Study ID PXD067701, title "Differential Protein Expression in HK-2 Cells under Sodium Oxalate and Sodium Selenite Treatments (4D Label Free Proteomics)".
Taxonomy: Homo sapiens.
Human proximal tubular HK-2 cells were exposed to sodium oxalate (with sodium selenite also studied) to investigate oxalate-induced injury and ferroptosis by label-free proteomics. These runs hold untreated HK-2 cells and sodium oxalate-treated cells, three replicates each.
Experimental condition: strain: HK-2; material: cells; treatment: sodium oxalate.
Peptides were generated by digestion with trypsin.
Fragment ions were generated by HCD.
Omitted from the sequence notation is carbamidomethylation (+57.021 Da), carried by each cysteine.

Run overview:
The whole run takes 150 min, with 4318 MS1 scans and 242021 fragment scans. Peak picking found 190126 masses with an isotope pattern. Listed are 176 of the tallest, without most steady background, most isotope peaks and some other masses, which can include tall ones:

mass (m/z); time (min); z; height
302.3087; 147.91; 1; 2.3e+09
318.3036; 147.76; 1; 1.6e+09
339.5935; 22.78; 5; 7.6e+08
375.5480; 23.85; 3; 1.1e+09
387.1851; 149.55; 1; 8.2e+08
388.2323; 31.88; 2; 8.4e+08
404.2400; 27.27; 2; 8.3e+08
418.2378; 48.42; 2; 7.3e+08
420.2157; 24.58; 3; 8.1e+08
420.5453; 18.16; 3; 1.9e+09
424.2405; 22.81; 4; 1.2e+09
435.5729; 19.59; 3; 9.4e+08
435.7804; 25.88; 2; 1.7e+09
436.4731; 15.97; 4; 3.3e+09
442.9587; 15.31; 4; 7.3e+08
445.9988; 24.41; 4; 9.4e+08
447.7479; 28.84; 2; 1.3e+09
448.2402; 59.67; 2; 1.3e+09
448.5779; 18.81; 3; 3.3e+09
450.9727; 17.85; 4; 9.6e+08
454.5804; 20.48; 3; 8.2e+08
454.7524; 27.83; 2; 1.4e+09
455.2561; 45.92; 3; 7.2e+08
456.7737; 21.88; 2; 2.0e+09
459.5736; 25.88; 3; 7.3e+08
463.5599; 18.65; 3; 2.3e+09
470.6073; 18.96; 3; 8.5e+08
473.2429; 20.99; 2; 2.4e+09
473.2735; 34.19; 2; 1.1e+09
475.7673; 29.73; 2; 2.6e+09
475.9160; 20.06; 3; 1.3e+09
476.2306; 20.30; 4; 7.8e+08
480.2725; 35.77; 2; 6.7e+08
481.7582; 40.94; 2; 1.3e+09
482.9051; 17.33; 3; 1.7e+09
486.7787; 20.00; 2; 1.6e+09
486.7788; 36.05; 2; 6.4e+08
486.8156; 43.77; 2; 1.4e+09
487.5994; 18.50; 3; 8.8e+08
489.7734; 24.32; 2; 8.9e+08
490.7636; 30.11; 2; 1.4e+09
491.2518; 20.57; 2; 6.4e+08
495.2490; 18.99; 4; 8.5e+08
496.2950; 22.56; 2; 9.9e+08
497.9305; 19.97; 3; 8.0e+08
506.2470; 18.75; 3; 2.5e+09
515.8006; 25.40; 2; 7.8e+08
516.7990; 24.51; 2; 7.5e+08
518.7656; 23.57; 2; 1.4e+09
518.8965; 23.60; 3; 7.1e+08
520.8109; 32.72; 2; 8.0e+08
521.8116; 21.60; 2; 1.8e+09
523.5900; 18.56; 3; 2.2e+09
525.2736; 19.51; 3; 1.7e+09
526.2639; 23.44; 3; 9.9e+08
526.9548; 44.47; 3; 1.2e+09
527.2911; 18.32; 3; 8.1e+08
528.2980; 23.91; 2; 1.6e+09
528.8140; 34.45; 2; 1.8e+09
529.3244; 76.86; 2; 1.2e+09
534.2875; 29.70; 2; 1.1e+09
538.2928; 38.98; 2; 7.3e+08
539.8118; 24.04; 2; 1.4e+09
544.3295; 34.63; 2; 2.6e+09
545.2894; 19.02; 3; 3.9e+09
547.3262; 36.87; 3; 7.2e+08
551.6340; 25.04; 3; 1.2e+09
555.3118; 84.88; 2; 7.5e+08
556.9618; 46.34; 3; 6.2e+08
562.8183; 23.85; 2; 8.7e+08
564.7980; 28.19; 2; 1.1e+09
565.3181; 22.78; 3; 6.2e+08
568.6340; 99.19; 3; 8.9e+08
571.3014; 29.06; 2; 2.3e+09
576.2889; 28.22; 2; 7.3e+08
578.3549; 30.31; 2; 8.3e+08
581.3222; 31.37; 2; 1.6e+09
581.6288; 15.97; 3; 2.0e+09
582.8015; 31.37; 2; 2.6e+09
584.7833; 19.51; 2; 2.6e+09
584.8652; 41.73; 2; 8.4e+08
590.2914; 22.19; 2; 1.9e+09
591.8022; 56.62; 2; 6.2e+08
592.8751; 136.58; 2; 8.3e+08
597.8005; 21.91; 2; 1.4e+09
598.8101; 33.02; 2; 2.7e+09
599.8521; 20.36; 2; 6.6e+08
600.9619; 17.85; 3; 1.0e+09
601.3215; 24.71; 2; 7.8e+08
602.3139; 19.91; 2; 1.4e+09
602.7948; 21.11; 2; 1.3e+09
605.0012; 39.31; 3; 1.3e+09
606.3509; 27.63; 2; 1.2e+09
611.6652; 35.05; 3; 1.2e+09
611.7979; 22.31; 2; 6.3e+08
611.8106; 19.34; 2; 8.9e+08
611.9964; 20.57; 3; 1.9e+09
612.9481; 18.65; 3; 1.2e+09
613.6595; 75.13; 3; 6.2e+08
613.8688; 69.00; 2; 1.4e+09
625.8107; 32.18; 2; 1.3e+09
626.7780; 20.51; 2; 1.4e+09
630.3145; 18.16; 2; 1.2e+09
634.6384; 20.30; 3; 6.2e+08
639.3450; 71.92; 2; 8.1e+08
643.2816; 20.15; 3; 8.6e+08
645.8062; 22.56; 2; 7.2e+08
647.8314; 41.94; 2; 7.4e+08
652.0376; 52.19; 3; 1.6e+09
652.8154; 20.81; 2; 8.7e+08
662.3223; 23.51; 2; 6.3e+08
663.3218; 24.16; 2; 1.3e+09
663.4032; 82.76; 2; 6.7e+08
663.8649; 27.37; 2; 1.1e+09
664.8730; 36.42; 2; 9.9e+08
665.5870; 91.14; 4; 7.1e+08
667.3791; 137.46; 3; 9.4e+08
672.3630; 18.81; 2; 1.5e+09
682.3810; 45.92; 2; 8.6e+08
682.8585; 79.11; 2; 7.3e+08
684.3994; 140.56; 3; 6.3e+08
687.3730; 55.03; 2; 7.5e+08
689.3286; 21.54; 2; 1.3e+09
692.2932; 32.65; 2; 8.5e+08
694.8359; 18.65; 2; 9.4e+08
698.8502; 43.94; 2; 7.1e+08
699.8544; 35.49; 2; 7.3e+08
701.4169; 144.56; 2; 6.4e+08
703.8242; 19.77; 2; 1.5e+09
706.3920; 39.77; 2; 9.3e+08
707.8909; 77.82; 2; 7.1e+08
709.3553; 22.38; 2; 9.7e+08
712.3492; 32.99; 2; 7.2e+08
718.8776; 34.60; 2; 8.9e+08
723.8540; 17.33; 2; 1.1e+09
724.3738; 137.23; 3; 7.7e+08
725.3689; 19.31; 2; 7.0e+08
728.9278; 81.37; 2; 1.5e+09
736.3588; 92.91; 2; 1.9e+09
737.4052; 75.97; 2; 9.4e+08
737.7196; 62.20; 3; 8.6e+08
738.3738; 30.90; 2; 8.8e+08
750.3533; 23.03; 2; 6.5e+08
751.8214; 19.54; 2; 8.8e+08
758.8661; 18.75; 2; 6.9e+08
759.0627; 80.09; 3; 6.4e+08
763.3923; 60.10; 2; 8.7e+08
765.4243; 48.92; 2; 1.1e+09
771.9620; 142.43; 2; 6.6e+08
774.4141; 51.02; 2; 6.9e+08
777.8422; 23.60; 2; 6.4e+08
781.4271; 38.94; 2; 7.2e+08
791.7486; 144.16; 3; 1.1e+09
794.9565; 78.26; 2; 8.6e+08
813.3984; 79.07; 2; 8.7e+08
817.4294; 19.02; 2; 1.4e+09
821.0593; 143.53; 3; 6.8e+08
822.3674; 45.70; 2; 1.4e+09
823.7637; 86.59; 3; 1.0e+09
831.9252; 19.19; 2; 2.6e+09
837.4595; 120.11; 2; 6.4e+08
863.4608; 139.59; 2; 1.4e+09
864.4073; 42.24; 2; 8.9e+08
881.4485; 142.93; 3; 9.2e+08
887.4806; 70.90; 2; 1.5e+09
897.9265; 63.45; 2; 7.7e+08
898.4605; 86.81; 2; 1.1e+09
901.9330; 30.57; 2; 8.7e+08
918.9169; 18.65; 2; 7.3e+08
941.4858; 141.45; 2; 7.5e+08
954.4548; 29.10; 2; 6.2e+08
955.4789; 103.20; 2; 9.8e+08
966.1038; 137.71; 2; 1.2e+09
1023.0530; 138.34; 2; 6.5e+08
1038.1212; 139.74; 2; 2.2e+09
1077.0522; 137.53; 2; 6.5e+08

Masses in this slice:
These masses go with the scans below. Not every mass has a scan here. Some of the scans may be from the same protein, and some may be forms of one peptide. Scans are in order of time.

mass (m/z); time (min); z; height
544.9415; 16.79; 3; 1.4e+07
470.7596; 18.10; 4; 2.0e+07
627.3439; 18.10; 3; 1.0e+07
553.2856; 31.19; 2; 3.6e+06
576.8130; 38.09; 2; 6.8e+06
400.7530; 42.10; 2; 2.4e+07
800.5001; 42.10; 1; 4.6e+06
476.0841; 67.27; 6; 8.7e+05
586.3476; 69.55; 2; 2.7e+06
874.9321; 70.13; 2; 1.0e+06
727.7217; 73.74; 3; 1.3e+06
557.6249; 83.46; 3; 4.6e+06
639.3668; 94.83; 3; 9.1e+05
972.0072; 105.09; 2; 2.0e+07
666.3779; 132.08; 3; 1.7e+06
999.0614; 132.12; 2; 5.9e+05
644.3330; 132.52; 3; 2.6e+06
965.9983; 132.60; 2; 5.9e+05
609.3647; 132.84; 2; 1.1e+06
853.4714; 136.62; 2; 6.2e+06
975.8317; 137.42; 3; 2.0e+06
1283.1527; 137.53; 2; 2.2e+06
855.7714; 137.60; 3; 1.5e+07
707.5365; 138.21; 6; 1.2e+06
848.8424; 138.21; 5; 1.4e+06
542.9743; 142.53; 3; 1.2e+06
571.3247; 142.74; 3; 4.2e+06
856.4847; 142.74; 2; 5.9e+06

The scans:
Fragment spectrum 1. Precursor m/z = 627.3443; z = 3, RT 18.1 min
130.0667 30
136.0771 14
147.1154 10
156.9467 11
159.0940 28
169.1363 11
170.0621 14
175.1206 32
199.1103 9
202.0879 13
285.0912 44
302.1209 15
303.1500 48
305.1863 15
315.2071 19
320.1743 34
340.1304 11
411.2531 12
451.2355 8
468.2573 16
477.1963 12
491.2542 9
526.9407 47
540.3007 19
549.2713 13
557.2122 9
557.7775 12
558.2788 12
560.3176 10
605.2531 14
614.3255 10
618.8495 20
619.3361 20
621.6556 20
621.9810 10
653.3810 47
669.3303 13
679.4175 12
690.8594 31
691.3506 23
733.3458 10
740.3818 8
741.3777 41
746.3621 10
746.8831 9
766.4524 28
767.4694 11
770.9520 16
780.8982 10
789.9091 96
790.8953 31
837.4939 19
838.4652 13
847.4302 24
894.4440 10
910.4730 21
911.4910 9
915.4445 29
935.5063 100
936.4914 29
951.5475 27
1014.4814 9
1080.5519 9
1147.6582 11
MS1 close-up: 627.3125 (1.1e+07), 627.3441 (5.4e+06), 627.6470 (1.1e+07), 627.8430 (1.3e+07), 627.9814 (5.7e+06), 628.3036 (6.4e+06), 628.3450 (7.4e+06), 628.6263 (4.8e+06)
Matched peaks: 175.1206 = y1; 411.2531 = y3; 540.3007 = y4; 653.3810 = y5; 766.4524 = y6; 837.4939 = y7; 951.5475 = y8; 1147.6582 = y10; 770.9520 = y13^2; 340.1304 = b3; 477.1963 = b4; 605.2531 = b5; 733.3458 = b6; 557.7775 = b10^2; 614.3255 = b11^2; 549.2713 = b10-NH3^2; 621.6556 = precursor-NH3^3; 558.2788 = b10^2 M+1
Likeliest peptide: DSHHQKPVNAIIEHVR
Assignment confidence: 0.99

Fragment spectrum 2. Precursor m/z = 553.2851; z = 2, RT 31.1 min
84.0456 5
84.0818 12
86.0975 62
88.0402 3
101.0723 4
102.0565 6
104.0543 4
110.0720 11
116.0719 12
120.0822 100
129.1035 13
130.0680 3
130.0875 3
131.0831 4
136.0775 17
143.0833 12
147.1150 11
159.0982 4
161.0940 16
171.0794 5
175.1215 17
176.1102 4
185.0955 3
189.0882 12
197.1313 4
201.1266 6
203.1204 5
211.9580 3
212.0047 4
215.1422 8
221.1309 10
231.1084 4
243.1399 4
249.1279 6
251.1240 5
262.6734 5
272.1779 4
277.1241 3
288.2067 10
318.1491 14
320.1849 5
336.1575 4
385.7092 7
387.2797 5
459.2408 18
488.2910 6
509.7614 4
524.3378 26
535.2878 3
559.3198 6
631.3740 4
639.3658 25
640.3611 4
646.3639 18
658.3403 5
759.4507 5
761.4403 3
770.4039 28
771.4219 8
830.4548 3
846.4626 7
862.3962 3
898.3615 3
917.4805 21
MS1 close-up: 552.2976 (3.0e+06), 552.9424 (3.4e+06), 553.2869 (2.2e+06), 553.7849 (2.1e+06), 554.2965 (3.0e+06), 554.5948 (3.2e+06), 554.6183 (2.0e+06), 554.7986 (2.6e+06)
Matched peaks: 175.1215 = y1; 288.2067 = y2; 387.2797 = y3; 524.3378 = y4; 262.6734 = y4^2; 639.3658 = y5; 320.1849 = y5^2; 770.4039 = y6; 385.7092 = y6^2; 917.4805 = y7; 459.2408 = y7^2; 509.7614 = y8^2; 189.0882 = b2; 336.1575 = b3; 171.0794 = b2-H2O; 318.1491 = b3-H2O; 161.0940 = a2; 221.1309 = internal-TF-CO; 249.1279 = internal-TF; 86.0975 = immonium L/I; 88.0402 = immonium D; 104.0543 = immonium M; 110.0720 = immonium H; 120.0822 = immonium F
Likeliest peptide: STFMDHVLR
Assignment confidence: 0.99

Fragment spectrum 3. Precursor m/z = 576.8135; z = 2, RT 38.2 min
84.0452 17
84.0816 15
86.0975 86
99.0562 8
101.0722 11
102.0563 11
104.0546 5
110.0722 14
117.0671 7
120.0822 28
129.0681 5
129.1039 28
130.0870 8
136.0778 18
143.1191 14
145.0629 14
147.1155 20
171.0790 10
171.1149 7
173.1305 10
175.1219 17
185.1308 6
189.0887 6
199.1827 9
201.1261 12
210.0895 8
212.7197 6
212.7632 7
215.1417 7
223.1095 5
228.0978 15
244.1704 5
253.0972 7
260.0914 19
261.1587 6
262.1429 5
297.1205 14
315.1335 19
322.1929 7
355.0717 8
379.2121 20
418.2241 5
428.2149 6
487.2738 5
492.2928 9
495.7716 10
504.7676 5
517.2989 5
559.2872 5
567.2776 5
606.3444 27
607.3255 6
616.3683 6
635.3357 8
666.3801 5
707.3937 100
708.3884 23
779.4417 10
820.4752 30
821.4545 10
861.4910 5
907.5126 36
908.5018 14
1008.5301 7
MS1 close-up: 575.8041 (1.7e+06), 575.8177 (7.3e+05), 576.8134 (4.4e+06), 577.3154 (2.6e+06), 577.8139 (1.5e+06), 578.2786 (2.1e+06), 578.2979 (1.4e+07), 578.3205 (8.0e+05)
Matched peaks: 175.1219 = y1; 322.1929 = y2; 379.2121 = y3; 492.2928 = y4; 606.3444 = y5; 707.3937 = y6; 820.4752 = y7; 907.5126 = y8; 145.0629 = b2; 495.7716 = y9-H2O^2; 228.0978 = b3-H2O; 315.1335 = b4-H2O; 428.2149 = b5-H2O; 117.0671 = a2; 143.1191 = internal-LG-CO; 171.0790 = internal-ST-H2O; 171.1149 = internal-LG; 173.1305 = internal-SI-CO; 189.0887 = internal-ST; 201.1261 = internal-SI; 215.1417 = internal-IT; 86.0975 = immonium L/I; 120.0822 = immonium F
Likeliest peptide: GSTSITNLGFR
Assignment confidence: 0.99

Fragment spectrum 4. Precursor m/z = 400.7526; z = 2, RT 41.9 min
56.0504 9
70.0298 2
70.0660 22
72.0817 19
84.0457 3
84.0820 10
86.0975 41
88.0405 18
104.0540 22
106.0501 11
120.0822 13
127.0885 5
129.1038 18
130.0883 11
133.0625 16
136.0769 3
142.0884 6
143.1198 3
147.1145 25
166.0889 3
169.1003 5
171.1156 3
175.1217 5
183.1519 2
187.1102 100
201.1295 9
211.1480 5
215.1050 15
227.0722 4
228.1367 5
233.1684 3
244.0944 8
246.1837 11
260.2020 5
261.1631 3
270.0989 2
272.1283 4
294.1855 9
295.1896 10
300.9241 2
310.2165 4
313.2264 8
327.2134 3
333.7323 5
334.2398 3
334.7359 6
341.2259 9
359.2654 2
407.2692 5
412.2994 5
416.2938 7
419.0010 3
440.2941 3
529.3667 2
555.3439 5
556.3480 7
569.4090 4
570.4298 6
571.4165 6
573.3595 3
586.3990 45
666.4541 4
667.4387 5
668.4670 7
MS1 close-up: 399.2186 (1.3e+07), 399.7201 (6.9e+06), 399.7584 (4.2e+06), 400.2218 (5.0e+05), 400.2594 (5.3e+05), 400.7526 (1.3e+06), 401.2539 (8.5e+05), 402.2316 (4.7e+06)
Matched peaks: 147.1145 = y1; 246.1837 = y2; 359.2654 = y3; 416.2938 = y4; 586.3990 = y6; 215.1050 = b2; 272.1283 = b3; 129.1038 = y1-H2O; 130.0883 = y1-NH3; 88.0405 = a1; 187.1102 = a2; 143.1198 = internal-GL-CO; 171.1156 = internal-GL; 228.1367 = internal-GLG; 72.0817 = immonium V; 84.0820 = immonium K-NH3; 86.0975 = immonium L/I
Likeliest peptide: DVGLGLVK
Assignment confidence: 0.99

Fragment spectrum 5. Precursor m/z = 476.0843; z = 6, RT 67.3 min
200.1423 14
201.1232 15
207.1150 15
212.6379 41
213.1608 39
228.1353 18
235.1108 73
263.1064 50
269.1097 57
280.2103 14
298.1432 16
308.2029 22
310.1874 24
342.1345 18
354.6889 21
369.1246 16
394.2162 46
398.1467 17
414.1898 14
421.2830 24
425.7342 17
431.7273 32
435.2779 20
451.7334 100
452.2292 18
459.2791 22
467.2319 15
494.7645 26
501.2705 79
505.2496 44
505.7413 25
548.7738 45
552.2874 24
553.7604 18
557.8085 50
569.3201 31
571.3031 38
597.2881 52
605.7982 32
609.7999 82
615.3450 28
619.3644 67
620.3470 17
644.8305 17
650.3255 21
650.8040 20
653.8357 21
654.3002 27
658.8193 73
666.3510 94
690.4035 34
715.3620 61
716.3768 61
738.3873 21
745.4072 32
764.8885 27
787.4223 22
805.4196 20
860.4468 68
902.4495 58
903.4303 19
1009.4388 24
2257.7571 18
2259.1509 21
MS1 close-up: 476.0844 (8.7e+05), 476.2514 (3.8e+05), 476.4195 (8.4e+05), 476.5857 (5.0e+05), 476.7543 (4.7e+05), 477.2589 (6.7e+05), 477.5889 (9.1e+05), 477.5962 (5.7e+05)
Matched peaks: 571.3031 = y5; 354.6889 = y6^2; 805.4196 = y7; 431.7273 = y8^2; 505.2496 = y9^2; 548.7738 = y10^2; 605.7982 = y11^2; 269.1097 = b2; 398.1467 = b3; 1009.4388 = b8; 553.7604 = b9^2; 658.8193 = b11^2; 715.3620 = b12^2; 764.8885 = b13^2; 902.4495 = b24^3; 597.2881 = y11-NH3^2; 653.8357 = y12-NH3^2; 421.2830 = internal-PPLL
Likeliest peptide: MHEQQFAHPPLLVLNSFGPHGMHVK
Assignment confidence: 0.99

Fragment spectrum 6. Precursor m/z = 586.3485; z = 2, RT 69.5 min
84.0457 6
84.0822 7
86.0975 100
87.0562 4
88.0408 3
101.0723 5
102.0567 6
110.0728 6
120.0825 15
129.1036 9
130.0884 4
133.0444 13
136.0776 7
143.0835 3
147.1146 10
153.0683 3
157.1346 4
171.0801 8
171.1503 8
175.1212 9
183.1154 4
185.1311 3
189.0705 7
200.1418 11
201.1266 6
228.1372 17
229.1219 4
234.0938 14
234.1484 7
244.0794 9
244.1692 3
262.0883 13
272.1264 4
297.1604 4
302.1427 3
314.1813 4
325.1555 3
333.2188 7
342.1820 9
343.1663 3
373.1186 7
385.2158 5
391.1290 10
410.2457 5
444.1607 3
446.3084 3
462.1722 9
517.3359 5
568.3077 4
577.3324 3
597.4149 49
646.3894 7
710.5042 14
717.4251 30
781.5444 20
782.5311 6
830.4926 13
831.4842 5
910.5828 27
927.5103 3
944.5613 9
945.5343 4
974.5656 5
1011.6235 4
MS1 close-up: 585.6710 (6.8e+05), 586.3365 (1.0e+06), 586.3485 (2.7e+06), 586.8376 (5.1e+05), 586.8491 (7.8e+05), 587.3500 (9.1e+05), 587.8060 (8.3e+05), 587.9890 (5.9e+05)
Matched peaks: 147.1146 = y1; 234.1484 = y2; 333.2188 = y3; 446.3084 = y4; 517.3359 = y5; 646.3894 = y6; 717.4251 = y7; 944.5613 = y9; 228.1372 = b3; 342.1820 = b4; 129.1036 = y1-H2O; 130.0884 = y1-NH3; 325.1555 = b4-NH3; 87.0562 = a2; 200.1418 = a3; 272.1264 = internal-AEA; 385.2158 = internal-IAEA; 84.0457 = immonium E-H2O; 84.0822 = immonium K-NH3; 86.0975 = immonium L/I; 102.0567 = immonium E
Likeliest peptide: GGINIAEALVSK
Assignment confidence: 0.99

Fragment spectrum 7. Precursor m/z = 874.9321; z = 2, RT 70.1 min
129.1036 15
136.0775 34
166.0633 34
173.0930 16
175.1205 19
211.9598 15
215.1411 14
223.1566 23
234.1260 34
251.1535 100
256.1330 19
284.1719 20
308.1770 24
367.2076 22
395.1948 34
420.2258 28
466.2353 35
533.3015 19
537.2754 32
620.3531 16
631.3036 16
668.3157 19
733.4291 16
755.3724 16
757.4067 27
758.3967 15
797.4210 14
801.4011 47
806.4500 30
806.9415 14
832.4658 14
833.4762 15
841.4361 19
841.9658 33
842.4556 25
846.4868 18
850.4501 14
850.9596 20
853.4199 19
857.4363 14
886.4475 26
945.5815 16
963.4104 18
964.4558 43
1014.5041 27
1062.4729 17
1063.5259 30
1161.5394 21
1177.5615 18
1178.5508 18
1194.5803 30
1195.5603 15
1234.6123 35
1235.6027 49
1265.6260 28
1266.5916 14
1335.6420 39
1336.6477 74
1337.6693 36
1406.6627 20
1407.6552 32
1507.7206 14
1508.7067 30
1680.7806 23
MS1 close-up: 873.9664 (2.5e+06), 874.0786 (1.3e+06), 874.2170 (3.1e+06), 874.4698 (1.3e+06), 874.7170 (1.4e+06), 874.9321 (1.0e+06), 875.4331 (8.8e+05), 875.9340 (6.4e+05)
Matched peaks: 284.1719 = y2; 801.4011 = y7; 964.4558 = y8; 1063.5259 = y9; 1194.5803 = y10; 1265.6260 = y11; 1336.6477 = y12; 129.1036 = y1-H2O; 1177.5615 = y10-NH3; 395.1948 = b4-H2O; 466.2353 = b5-H2O; 537.2754 = b6-H2O; 668.3157 = b7-H2O; 136.0775 = immonium Y
Likeliest peptide: EPSVAAMVYPFTGDHK
Assignment confidence: 0.90

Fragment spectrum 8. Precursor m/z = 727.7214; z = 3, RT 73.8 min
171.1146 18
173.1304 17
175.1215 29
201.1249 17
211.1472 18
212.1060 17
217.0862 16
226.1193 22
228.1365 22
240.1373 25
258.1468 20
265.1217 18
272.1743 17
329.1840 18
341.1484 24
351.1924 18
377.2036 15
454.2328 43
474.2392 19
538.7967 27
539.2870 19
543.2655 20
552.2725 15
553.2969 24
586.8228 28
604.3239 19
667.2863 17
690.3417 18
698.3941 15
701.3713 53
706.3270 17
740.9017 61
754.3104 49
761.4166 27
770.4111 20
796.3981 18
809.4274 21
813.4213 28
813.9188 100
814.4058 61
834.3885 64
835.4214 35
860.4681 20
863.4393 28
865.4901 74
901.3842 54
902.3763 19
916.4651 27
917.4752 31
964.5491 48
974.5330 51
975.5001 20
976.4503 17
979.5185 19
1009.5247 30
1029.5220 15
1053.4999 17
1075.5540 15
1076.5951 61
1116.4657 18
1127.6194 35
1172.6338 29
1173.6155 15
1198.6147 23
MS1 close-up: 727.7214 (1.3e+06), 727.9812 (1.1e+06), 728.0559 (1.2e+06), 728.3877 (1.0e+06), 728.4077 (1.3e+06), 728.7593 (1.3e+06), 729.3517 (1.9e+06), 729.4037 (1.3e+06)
Matched peaks: 175.1215 = y1; 761.4166 = y6; 860.4681 = y7; 974.5330 = y8; 1075.5540 = y9; 1172.6338 = y10; 586.8228 = y10^2; 740.9017 = y13^2; 211.1472 = b2; 1009.5247 = b9; 796.3981 = y14-H2O^2
Likeliest peptide: LPVFDEPPNPTNVEESLKR
Assignment confidence: 0.90

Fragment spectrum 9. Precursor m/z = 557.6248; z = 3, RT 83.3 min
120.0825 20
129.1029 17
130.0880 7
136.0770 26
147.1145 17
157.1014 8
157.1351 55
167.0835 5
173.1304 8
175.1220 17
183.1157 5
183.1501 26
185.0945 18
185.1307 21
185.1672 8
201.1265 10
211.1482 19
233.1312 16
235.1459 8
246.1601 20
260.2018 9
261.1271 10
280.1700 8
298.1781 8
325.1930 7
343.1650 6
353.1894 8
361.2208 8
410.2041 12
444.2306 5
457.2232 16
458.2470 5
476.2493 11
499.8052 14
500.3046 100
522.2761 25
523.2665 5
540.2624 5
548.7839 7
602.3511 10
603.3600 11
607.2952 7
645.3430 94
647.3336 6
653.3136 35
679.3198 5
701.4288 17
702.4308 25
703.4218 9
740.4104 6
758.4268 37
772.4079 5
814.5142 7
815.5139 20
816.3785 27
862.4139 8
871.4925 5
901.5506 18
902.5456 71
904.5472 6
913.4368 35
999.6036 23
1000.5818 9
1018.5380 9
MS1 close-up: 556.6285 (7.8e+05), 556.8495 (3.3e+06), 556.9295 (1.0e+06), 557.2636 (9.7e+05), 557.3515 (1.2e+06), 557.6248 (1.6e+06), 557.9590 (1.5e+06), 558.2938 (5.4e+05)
Matched peaks: 175.1220 = y1; 246.1601 = y2; 522.2761 = y4; 653.3136 = y5; 816.3785 = y6; 913.4368 = y7; 457.2232 = y7^2; 645.3430 = b5; 758.4268 = b6; 1018.5380 = b8; 740.4104 = b6-H2O; 120.0825 = immonium F; 136.0770 = immonium Y
Likeliest peptide: RPLYDIPYMFEAR
Assignment confidence: 0.99

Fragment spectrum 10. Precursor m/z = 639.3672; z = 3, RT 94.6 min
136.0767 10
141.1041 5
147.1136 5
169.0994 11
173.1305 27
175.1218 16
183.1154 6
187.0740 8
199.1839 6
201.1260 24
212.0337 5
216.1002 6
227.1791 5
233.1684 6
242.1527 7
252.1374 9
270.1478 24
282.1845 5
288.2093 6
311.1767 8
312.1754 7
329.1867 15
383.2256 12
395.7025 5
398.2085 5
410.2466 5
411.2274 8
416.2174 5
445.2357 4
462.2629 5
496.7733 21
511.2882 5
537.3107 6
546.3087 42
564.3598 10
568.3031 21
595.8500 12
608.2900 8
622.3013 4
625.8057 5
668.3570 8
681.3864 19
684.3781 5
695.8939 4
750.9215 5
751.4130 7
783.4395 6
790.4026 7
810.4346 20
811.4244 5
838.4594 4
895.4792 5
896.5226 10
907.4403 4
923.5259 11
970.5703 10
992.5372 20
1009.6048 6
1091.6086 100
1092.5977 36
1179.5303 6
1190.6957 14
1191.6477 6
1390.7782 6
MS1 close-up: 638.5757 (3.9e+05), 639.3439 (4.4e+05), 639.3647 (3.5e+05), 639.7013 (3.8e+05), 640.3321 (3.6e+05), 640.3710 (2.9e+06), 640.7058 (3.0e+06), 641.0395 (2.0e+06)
Matched peaks: 147.1136 = y1; 684.3781 = y6; 783.4395 = y7; 896.5226 = y8; 1009.6048 = y9; 608.2900 = b6; 681.3864 = b13^2; 201.1260 = y4-NH3^2; 537.3107 = y5-H2O; 383.2256 = y7-H2O^2; 790.4026 = b8-H2O; 395.7025 = b8-H2O^2; 445.2357 = b9-H2O^2
Likeliest peptide: HIDGANLSVLLVEHALSK
Assignment confidence: 0.75

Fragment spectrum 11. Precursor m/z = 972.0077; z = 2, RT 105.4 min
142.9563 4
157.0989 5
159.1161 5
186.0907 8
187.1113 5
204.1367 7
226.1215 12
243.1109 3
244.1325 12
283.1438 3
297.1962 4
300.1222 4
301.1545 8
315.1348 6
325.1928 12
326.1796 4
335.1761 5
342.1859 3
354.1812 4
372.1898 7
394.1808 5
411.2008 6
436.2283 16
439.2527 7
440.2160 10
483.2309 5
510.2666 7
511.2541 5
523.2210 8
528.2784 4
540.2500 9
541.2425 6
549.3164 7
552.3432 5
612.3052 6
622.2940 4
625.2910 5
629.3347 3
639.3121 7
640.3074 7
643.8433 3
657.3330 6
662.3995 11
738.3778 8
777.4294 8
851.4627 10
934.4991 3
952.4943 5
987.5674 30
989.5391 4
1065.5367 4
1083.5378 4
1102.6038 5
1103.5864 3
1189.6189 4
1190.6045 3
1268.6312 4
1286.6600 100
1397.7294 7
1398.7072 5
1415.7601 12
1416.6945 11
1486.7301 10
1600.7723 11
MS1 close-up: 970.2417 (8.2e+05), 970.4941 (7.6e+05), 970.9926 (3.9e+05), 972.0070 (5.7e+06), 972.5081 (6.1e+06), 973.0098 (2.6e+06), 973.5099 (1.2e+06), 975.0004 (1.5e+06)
Matched peaks: 528.2784 = y4; 1286.6600 = y10; 657.3330 = b6; 510.2666 = y4-H2O; 511.2541 = y4-NH3; 1268.6312 = y10-H2O; 483.2309 = b5-H2O; 640.3074 = b6-NH3
Likeliest peptide: EAGRSRAHYLHHFSFK
Assignment confidence: 0.60

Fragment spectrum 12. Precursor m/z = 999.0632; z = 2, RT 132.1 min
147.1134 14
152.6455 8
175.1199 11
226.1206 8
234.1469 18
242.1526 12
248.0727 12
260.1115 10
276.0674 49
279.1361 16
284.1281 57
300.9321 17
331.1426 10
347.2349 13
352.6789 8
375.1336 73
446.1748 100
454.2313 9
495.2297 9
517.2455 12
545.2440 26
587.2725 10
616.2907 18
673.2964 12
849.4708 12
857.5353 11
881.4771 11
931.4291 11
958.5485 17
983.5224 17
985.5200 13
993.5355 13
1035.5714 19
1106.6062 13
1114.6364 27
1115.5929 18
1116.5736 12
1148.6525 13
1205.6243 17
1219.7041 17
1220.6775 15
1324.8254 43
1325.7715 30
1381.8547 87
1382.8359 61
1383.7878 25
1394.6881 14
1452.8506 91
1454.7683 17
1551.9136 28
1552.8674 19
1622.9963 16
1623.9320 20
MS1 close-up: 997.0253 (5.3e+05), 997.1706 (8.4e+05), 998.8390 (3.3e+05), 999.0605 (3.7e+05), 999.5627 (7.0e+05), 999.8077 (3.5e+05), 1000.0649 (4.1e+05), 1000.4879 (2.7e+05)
Matched peaks: 147.1134 = y1; 234.1469 = y2; 347.2349 = y3; 857.5353 = y7; 1324.8254 = y12; 1381.8547 = y13; 1452.8506 = y14; 1551.9136 = y15; 1622.9963 = y16; 276.0674 = b2; 375.1336 = b3; 446.1748 = b4; 545.2440 = b5; 616.2907 = b6; 673.2964 = b7; 248.0727 = a2; 517.2455 = a5; 226.1206 = internal-AGP; 242.1526 = internal-AVA
Likeliest peptide: DCVAVAGPLGVTHFLILSK
Assignment confidence: 0.99

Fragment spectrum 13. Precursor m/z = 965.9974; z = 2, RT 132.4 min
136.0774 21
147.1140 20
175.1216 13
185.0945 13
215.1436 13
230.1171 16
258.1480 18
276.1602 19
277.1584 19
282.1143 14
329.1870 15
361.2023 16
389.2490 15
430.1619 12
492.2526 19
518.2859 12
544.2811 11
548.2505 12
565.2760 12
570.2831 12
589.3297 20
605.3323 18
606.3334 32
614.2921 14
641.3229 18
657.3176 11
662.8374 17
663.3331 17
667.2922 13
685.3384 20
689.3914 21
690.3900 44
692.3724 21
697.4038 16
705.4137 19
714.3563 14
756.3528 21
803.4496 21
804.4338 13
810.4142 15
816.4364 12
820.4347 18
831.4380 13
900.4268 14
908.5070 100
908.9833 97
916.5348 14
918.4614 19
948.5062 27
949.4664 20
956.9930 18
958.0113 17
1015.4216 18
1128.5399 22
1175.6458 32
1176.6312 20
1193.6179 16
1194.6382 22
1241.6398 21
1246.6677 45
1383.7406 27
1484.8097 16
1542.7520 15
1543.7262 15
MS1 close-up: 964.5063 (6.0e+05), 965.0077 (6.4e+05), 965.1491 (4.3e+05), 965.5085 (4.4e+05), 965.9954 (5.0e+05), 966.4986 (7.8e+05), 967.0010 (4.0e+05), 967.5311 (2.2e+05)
Matched peaks: 147.1140 = y1; 276.1602 = y2; 389.2490 = y3; 518.2859 = y4; 589.3297 = y5; 803.4496 = y7; 916.5348 = y8; 1175.6458 = y10; 1246.6677 = y11; 1383.7406 = y12; 692.3724 = y12^2; 1484.8097 = y13; 816.4364 = y14^2; 1015.4216 = b9; 1128.5399 = b10; 1542.7520 = b14; 258.1480 = y2-H2O; 282.1143 = b3-H2O; 667.2922 = b6-H2O; 662.8374 = b12-H2O^2; 185.0945 = a2; 956.9930 = precursor-H2O^2; 663.3331 = b12-H2O^2 M+1
Likeliest peptide: DPSFTHAMQLLTAEIEK
Assignment confidence: 0.99

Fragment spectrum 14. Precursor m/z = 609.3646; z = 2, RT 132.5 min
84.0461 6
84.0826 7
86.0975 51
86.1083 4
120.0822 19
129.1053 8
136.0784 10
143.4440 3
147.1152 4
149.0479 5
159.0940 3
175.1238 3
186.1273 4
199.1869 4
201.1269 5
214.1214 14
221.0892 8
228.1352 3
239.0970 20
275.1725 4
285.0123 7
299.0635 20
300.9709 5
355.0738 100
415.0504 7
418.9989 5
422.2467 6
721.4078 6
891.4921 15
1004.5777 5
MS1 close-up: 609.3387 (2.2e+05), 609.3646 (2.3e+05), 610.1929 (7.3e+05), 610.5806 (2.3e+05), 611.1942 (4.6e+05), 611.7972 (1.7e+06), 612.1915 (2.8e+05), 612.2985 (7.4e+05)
Matched peaks: 147.1152 = y1; 275.1725 = y2; 422.2467 = y3; 721.4078 = y5; 891.4921 = y7; 1004.5777 = y8; 214.1214 = b3; 186.1273 = a3; 84.0461 = immonium Q-NH3; 84.0826 = immonium K-NH3; 86.0975 = immonium L/I; 120.0822 = immonium F; 159.0940 = immonium W
Likeliest peptide: GGVLGLLWFQK
Assignment confidence: 0.99

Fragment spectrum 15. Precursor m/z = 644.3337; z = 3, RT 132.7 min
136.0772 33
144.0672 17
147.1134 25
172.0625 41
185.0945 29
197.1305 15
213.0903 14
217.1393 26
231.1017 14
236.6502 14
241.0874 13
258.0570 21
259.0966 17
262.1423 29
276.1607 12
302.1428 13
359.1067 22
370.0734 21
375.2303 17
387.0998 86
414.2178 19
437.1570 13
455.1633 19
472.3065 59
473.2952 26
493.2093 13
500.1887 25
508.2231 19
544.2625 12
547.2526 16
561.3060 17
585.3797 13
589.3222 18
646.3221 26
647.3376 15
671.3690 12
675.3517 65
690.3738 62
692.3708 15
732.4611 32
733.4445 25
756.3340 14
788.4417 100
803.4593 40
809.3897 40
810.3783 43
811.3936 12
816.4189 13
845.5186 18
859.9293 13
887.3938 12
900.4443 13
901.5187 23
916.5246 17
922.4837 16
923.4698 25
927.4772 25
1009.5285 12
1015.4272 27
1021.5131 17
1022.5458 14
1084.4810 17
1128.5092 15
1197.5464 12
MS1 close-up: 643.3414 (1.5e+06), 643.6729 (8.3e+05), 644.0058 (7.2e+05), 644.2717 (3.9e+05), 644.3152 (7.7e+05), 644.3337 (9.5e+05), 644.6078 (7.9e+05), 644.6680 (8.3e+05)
Same neutral mass as scan 13, in a different charge state and at about the same time. The peaks in common include scan 13's b9, y1, y2, y5, y7, y8, y12^2 and y14^2.
Matched peaks: 147.1134 = y1; 276.1607 = y2; 589.3222 = y5; 690.3738 = y6; 803.4593 = y7; 916.5246 = y8; 692.3708 = y12^2; 816.4189 = y14^2; 859.9293 = y15^2; 213.0903 = b2; 756.3340 = b7; 1015.4272 = b9; 508.2231 = b9^2; 1128.5092 = b10; 185.0945 = a2
Likeliest peptide: DPSFTHAMQLLTAEIEK
Assignment confidence: 0.99

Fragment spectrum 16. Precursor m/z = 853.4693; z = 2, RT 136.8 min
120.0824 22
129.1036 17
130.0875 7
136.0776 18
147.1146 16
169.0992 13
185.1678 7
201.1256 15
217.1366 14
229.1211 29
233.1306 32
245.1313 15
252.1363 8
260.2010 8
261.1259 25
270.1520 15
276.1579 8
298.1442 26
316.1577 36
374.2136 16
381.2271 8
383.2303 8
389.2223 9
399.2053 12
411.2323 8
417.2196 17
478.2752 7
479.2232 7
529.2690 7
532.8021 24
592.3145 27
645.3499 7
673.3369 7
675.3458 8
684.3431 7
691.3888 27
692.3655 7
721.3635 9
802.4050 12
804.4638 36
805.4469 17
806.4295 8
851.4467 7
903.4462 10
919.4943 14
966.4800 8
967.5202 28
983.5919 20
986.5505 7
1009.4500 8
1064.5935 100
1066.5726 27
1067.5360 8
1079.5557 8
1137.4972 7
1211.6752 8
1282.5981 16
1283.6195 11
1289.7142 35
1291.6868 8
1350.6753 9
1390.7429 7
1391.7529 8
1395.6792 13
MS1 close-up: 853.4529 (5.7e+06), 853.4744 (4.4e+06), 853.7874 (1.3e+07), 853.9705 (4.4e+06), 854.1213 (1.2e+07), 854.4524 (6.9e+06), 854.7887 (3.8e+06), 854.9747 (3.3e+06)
Matched peaks: 147.1146 = y1; 276.1579 = y2; 851.4467 = y7; 966.4800 = y8; 1079.5557 = y9; 1289.7142 = y11; 645.3499 = y11^2; 1390.7429 = y12; 245.1313 = b2; 417.2196 = b4; 129.1036 = y1-H2O; 130.0875 = y1-NH3; 399.2053 = b4-H2O; 217.1366 = a2; 389.2223 = a4; 383.2303 = internal-ATPL; 120.0824 = immonium F; 136.0776 = immonium Y; 1391.7529 = y12 M+1
Likeliest peptide: FPATPLLDYALEVEK
Assignment confidence: 0.99

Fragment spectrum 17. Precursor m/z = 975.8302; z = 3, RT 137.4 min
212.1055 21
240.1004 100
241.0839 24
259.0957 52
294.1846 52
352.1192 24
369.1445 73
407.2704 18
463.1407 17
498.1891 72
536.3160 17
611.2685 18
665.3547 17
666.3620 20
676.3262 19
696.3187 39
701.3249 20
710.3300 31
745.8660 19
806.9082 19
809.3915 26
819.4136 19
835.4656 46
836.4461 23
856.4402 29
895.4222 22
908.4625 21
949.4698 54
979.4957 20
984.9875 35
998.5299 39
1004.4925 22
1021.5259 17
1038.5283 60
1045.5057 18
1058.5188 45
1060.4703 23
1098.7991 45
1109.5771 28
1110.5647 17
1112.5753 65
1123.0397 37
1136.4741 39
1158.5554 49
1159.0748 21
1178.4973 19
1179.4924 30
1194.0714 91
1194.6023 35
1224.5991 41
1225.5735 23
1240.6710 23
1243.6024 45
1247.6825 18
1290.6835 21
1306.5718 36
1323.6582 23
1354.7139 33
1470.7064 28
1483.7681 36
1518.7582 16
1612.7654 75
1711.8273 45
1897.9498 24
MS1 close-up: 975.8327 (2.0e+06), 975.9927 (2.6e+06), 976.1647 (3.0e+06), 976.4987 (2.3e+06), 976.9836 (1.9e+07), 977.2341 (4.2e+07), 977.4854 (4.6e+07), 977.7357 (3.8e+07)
Matched peaks: 1038.5283 = y8; 1109.5771 = y9; 1224.5991 = y10; 1323.6582 = y11; 1470.7064 = y12; 1045.5057 = y17^2; 836.4461 = b8; 819.4136 = b8-NH3; 1159.0748 = b21-NH3^2
Likeliest peptide: QIHEGASLPFFEVFVDAPLHVCEQR
Assignment confidence: 0.60

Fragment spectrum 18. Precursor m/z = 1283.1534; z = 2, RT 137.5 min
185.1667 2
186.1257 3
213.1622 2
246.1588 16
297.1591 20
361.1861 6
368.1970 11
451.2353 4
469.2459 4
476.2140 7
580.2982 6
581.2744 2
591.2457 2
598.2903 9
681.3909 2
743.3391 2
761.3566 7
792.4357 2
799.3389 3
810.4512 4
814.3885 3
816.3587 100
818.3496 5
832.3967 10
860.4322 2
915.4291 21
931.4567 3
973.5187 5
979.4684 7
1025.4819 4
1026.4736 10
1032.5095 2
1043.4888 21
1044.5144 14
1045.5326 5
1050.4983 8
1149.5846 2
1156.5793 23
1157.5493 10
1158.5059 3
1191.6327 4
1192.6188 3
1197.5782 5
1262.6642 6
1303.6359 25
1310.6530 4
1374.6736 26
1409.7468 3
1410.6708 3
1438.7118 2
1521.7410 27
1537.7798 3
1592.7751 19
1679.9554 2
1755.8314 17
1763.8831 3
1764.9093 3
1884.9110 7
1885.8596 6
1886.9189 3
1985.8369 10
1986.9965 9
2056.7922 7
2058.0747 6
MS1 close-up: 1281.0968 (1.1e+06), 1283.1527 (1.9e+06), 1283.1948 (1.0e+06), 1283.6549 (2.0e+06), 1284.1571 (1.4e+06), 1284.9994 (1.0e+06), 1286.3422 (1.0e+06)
Matched peaks: 246.1588 = y2; 361.1861 = y3; 476.2140 = y4; 591.2457 = y5; 816.3587 = y7; 915.4291 = y8; 1043.4888 = y9; 1156.5793 = y10; 1303.6359 = y11; 1374.6736 = y12; 1521.7410 = y13; 761.3566 = y13^2; 1592.7751 = y14; 1755.8314 = y15; 1884.9110 = y16; 213.1622 = b2; 681.3909 = b7; 810.4512 = b8; 973.5187 = b9; 1191.6327 = b11; 1262.6642 = b12; 1409.7468 = b13; 799.3389 = y7-NH3; 1025.4819 = y9-H2O; 1026.4736 = y9-NH3; 792.4357 = b8-H2O; 185.1667 = a2; 297.1591 = internal-PAQ; 368.1970 = internal-PAQA; 469.2459 = internal-PAQAT; 598.2903 = internal-PAQATE
Likeliest peptide: VLPAQATEYAFAFIQVPQDDDAR
Assignment confidence: 0.99

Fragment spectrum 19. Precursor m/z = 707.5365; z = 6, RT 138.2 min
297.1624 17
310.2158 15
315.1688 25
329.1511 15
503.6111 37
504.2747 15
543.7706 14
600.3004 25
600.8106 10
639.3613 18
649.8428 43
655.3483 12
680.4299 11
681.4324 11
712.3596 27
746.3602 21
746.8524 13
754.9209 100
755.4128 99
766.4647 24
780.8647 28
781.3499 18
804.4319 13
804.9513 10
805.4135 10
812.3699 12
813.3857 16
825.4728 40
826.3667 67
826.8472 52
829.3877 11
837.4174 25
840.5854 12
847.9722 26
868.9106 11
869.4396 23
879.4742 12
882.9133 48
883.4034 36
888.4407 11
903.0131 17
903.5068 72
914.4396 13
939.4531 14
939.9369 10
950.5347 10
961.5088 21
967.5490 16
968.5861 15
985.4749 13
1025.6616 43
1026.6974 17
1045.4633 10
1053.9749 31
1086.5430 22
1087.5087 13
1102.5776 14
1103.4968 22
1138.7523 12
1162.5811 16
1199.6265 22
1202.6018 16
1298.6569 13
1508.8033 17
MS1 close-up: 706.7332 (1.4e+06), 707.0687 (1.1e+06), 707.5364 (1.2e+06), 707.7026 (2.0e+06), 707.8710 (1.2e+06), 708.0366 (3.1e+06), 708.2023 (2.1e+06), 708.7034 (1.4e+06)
Matched peaks: 813.3857 = y6; 914.4396 = y7; 985.4749 = y8; 1086.5430 = y9; 543.7706 = y9^2; 1199.6265 = y10; 600.3004 = y10^2; 1298.6569 = y11; 649.8428 = y11^2; 1508.8033 = y13; 754.9209 = y13^2; 503.6111 = y13^3; 804.4319 = y14^2; 847.9722 = y15^2; 961.5088 = y17^2; 826.3667 = b12^2; 882.9133 = b13^2; 939.4531 = b14^2; 1053.9749 = b17^2; 1103.4968 = b18^2; 1045.4633 = b17-NH3^2; 310.2158 = internal-VPI; 315.1688 = internal-NLS
Likeliest peptide: EREYLQCLHFDCLLDGGVINLSVPIVLTATHEDKER
Assignment confidence: 0.90

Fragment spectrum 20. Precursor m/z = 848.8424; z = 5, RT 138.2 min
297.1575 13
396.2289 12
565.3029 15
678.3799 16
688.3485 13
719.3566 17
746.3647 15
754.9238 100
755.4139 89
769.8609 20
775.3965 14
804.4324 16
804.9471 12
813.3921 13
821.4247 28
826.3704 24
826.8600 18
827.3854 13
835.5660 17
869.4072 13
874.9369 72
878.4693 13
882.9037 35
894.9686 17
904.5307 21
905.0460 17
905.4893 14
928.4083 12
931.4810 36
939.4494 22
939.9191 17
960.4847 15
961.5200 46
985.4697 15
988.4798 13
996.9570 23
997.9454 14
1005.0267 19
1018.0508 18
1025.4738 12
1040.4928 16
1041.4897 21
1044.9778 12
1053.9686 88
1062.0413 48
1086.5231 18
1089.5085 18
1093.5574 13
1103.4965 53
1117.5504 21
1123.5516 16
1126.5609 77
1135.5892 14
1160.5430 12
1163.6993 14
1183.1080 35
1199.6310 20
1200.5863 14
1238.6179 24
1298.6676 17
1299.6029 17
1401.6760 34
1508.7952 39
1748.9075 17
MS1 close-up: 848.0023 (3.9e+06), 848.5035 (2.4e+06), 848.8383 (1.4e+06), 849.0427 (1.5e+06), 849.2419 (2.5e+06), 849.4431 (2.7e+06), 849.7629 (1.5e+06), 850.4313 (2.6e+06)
Same neutral mass as scan 19, at another charge and at about the same time. The peaks in common include that scan's b18^2, y6, y8, y9, y11, y13, y14^2 and y17^2.
Matched peaks: 813.3921 = y6; 985.4697 = y8; 1086.5231 = y9; 1298.6676 = y11; 1508.7952 = y13; 804.4324 = y14^2; 961.5200 = y17^2; 1018.0508 = y18^2; 882.9037 = b13^2; 939.4494 = b14^2; 996.9570 = b15^2; 1025.4738 = b16^2; 1053.9686 = b17^2; 1103.4965 = b18^2; 1044.9778 = b17-H2O^2
Likeliest peptide: EREYLQCLHFDCLLDGGVINLSVPIVLTATHEDKER
Assignment confidence: 0.90

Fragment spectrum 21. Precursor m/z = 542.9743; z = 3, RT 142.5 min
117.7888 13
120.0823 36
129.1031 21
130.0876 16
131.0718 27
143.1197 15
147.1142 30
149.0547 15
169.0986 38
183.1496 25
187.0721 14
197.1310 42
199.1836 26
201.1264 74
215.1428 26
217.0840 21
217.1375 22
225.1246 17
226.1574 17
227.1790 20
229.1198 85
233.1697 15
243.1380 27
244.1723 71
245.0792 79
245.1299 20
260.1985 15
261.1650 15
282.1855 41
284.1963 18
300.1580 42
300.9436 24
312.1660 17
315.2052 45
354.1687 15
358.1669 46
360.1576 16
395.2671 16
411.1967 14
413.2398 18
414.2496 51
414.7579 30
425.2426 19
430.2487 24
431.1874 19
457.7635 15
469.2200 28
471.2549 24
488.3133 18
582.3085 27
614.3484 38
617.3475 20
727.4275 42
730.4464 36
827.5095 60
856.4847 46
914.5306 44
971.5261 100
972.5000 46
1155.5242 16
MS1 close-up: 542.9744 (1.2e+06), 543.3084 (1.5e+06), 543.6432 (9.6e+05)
Matched peaks: 147.1142 = y1; 488.3133 = y4; 617.3475 = y5; 730.4464 = y6; 827.5095 = y7; 414.2496 = y7^2; 914.5306 = y8; 457.7635 = y8^2; 243.1380 = b2; 129.1031 = y1-H2O; 130.0876 = y1-NH3; 225.1246 = b2-H2O; 354.1687 = b3-H2O; 215.1428 = a2
Likeliest peptide: ELEDLLSPLEELVK
Assignment confidence: 0.99

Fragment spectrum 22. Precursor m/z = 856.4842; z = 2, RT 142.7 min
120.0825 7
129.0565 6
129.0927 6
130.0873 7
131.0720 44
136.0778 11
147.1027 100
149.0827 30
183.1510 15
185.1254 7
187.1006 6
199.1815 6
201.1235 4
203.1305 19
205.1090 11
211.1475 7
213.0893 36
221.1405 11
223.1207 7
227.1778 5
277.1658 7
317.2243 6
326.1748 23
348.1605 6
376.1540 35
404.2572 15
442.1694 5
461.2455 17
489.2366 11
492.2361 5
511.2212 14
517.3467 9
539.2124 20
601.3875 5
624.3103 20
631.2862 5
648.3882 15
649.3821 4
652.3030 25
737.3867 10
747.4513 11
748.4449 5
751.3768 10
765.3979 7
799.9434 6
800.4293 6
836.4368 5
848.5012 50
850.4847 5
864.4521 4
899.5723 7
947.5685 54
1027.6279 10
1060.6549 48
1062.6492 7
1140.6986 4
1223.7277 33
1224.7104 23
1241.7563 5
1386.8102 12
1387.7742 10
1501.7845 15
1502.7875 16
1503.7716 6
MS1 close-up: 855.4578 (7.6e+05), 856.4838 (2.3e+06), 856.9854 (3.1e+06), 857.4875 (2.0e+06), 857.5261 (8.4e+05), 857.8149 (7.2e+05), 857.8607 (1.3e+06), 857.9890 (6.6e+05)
Matched peaks: 317.2243 = y3; 404.2572 = y4; 517.3467 = y5; 648.3882 = y6; 747.4513 = y7; 848.5012 = y8; 947.5685 = y9; 1060.6549 = y10; 1223.7277 = y11; 1386.8102 = y12; 1501.7845 = y13; 799.9434 = y14^2; 211.1475 = b2; 326.1748 = b3; 489.2366 = b4; 652.3030 = b5; 765.3979 = b6; 864.4521 = b7; 130.0873 = y1-NH3; 183.1510 = a2; 461.2455 = a4; 624.3103 = a5; 376.1540 = internal-PDY; 442.1694 = internal-DYY; 751.3768 = internal-PDYYLV; 136.0778 = immonium Y; 1502.7875 = y13 M+1
Likeliest peptide: LPDYYLVTVMLSGIK
Assignment confidence: 0.99

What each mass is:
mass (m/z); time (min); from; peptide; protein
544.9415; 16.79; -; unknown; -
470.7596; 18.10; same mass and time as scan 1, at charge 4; DSHHQKPVNAIIEHVR; SND1
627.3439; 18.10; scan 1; DSHHQKPVNAIIEHVR; SND1
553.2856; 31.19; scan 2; STFMDHVLR; ACLY
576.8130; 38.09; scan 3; GSTSITNLGFR; FAM3C
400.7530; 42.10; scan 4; DVGLGLVK; SND1
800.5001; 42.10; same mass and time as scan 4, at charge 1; DVGLGLVK; SND1
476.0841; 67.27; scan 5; MHEQQFAHPPLLVLNSFGPHGMHVK; PPAN
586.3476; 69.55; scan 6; GGINIAEALVSK; SND1
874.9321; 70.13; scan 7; EPSVAAMVYPFTGDHK; ACLY
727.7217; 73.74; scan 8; LPVFDEPPNPTNVEESLKR; TMOD3
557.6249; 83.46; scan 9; RPLYDIPYMFEAR; SND1
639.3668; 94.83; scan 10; HIDGANLSVLLVEHALSK (uncertain); SND1, if the peptide is right
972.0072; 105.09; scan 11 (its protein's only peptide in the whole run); EAGRSRAHYLHHFSFK (uncertain); ART1, if the peptide is right (rests on one peptide)
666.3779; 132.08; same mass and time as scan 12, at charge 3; DCVAVAGPLGVTHFLILSK; PPAN
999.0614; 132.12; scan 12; DCVAVAGPLGVTHFLILSK; PPAN
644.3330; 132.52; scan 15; DPSFTHAMQLLTAEIEK; KHDRBS1
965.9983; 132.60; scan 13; DPSFTHAMQLLTAEIEK; KHDRBS1
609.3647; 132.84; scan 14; GGVLGLLWFQK; ACLY
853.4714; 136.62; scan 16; FPATPLLDYALEVEK; ACLY
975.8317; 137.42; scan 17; QIHEGASLPFFEVFVDAPLHVCEQR (uncertain); PAPSS1, if the peptide is right
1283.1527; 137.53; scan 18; VLPAQATEYAFAFIQVPQDDDAR; SND1
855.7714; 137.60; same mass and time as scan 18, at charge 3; VLPAQATEYAFAFIQVPQDDDAR; SND1
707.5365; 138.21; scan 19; EREYLQCLHFDCLLDGGVINLSVPIVLTATHEDKER; PAPSS1
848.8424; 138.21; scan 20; EREYLQCLHFDCLLDGGVINLSVPIVLTATHEDKER; PAPSS1
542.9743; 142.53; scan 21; ELEDLLSPLEELVK; NUP62
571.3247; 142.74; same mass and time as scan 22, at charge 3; LPDYYLVTVMLSGIK; SND1
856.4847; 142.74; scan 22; LPDYYLVTVMLSGIK; SND1

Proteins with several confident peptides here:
- Scans 1, 4, 6, 9, 18 and 22: 6 peptides of Staphylococcal nuclease domain-containing protein 1 (SND1, Q7KZF4). These scans cover residues 188-203, 213-227, 391-403, 446-457, 788-810 and 850-857 of its 910 residues. Scan 10 may belong here too.
- Scans 2, 7, 14 and 16: 4 peptides of ATP-citrate synthase (ACLY, P53396). These scans cover residues 523-538, 695-703, 870-880 and 998-1012 of its 1101 residues.
- Scans 5 and 12: 2 peptides of Suppressor of SWI4 1 homolog (PPAN, Q9NQ55). These scans cover residues 72-90 and 130-154 of its 473 residues.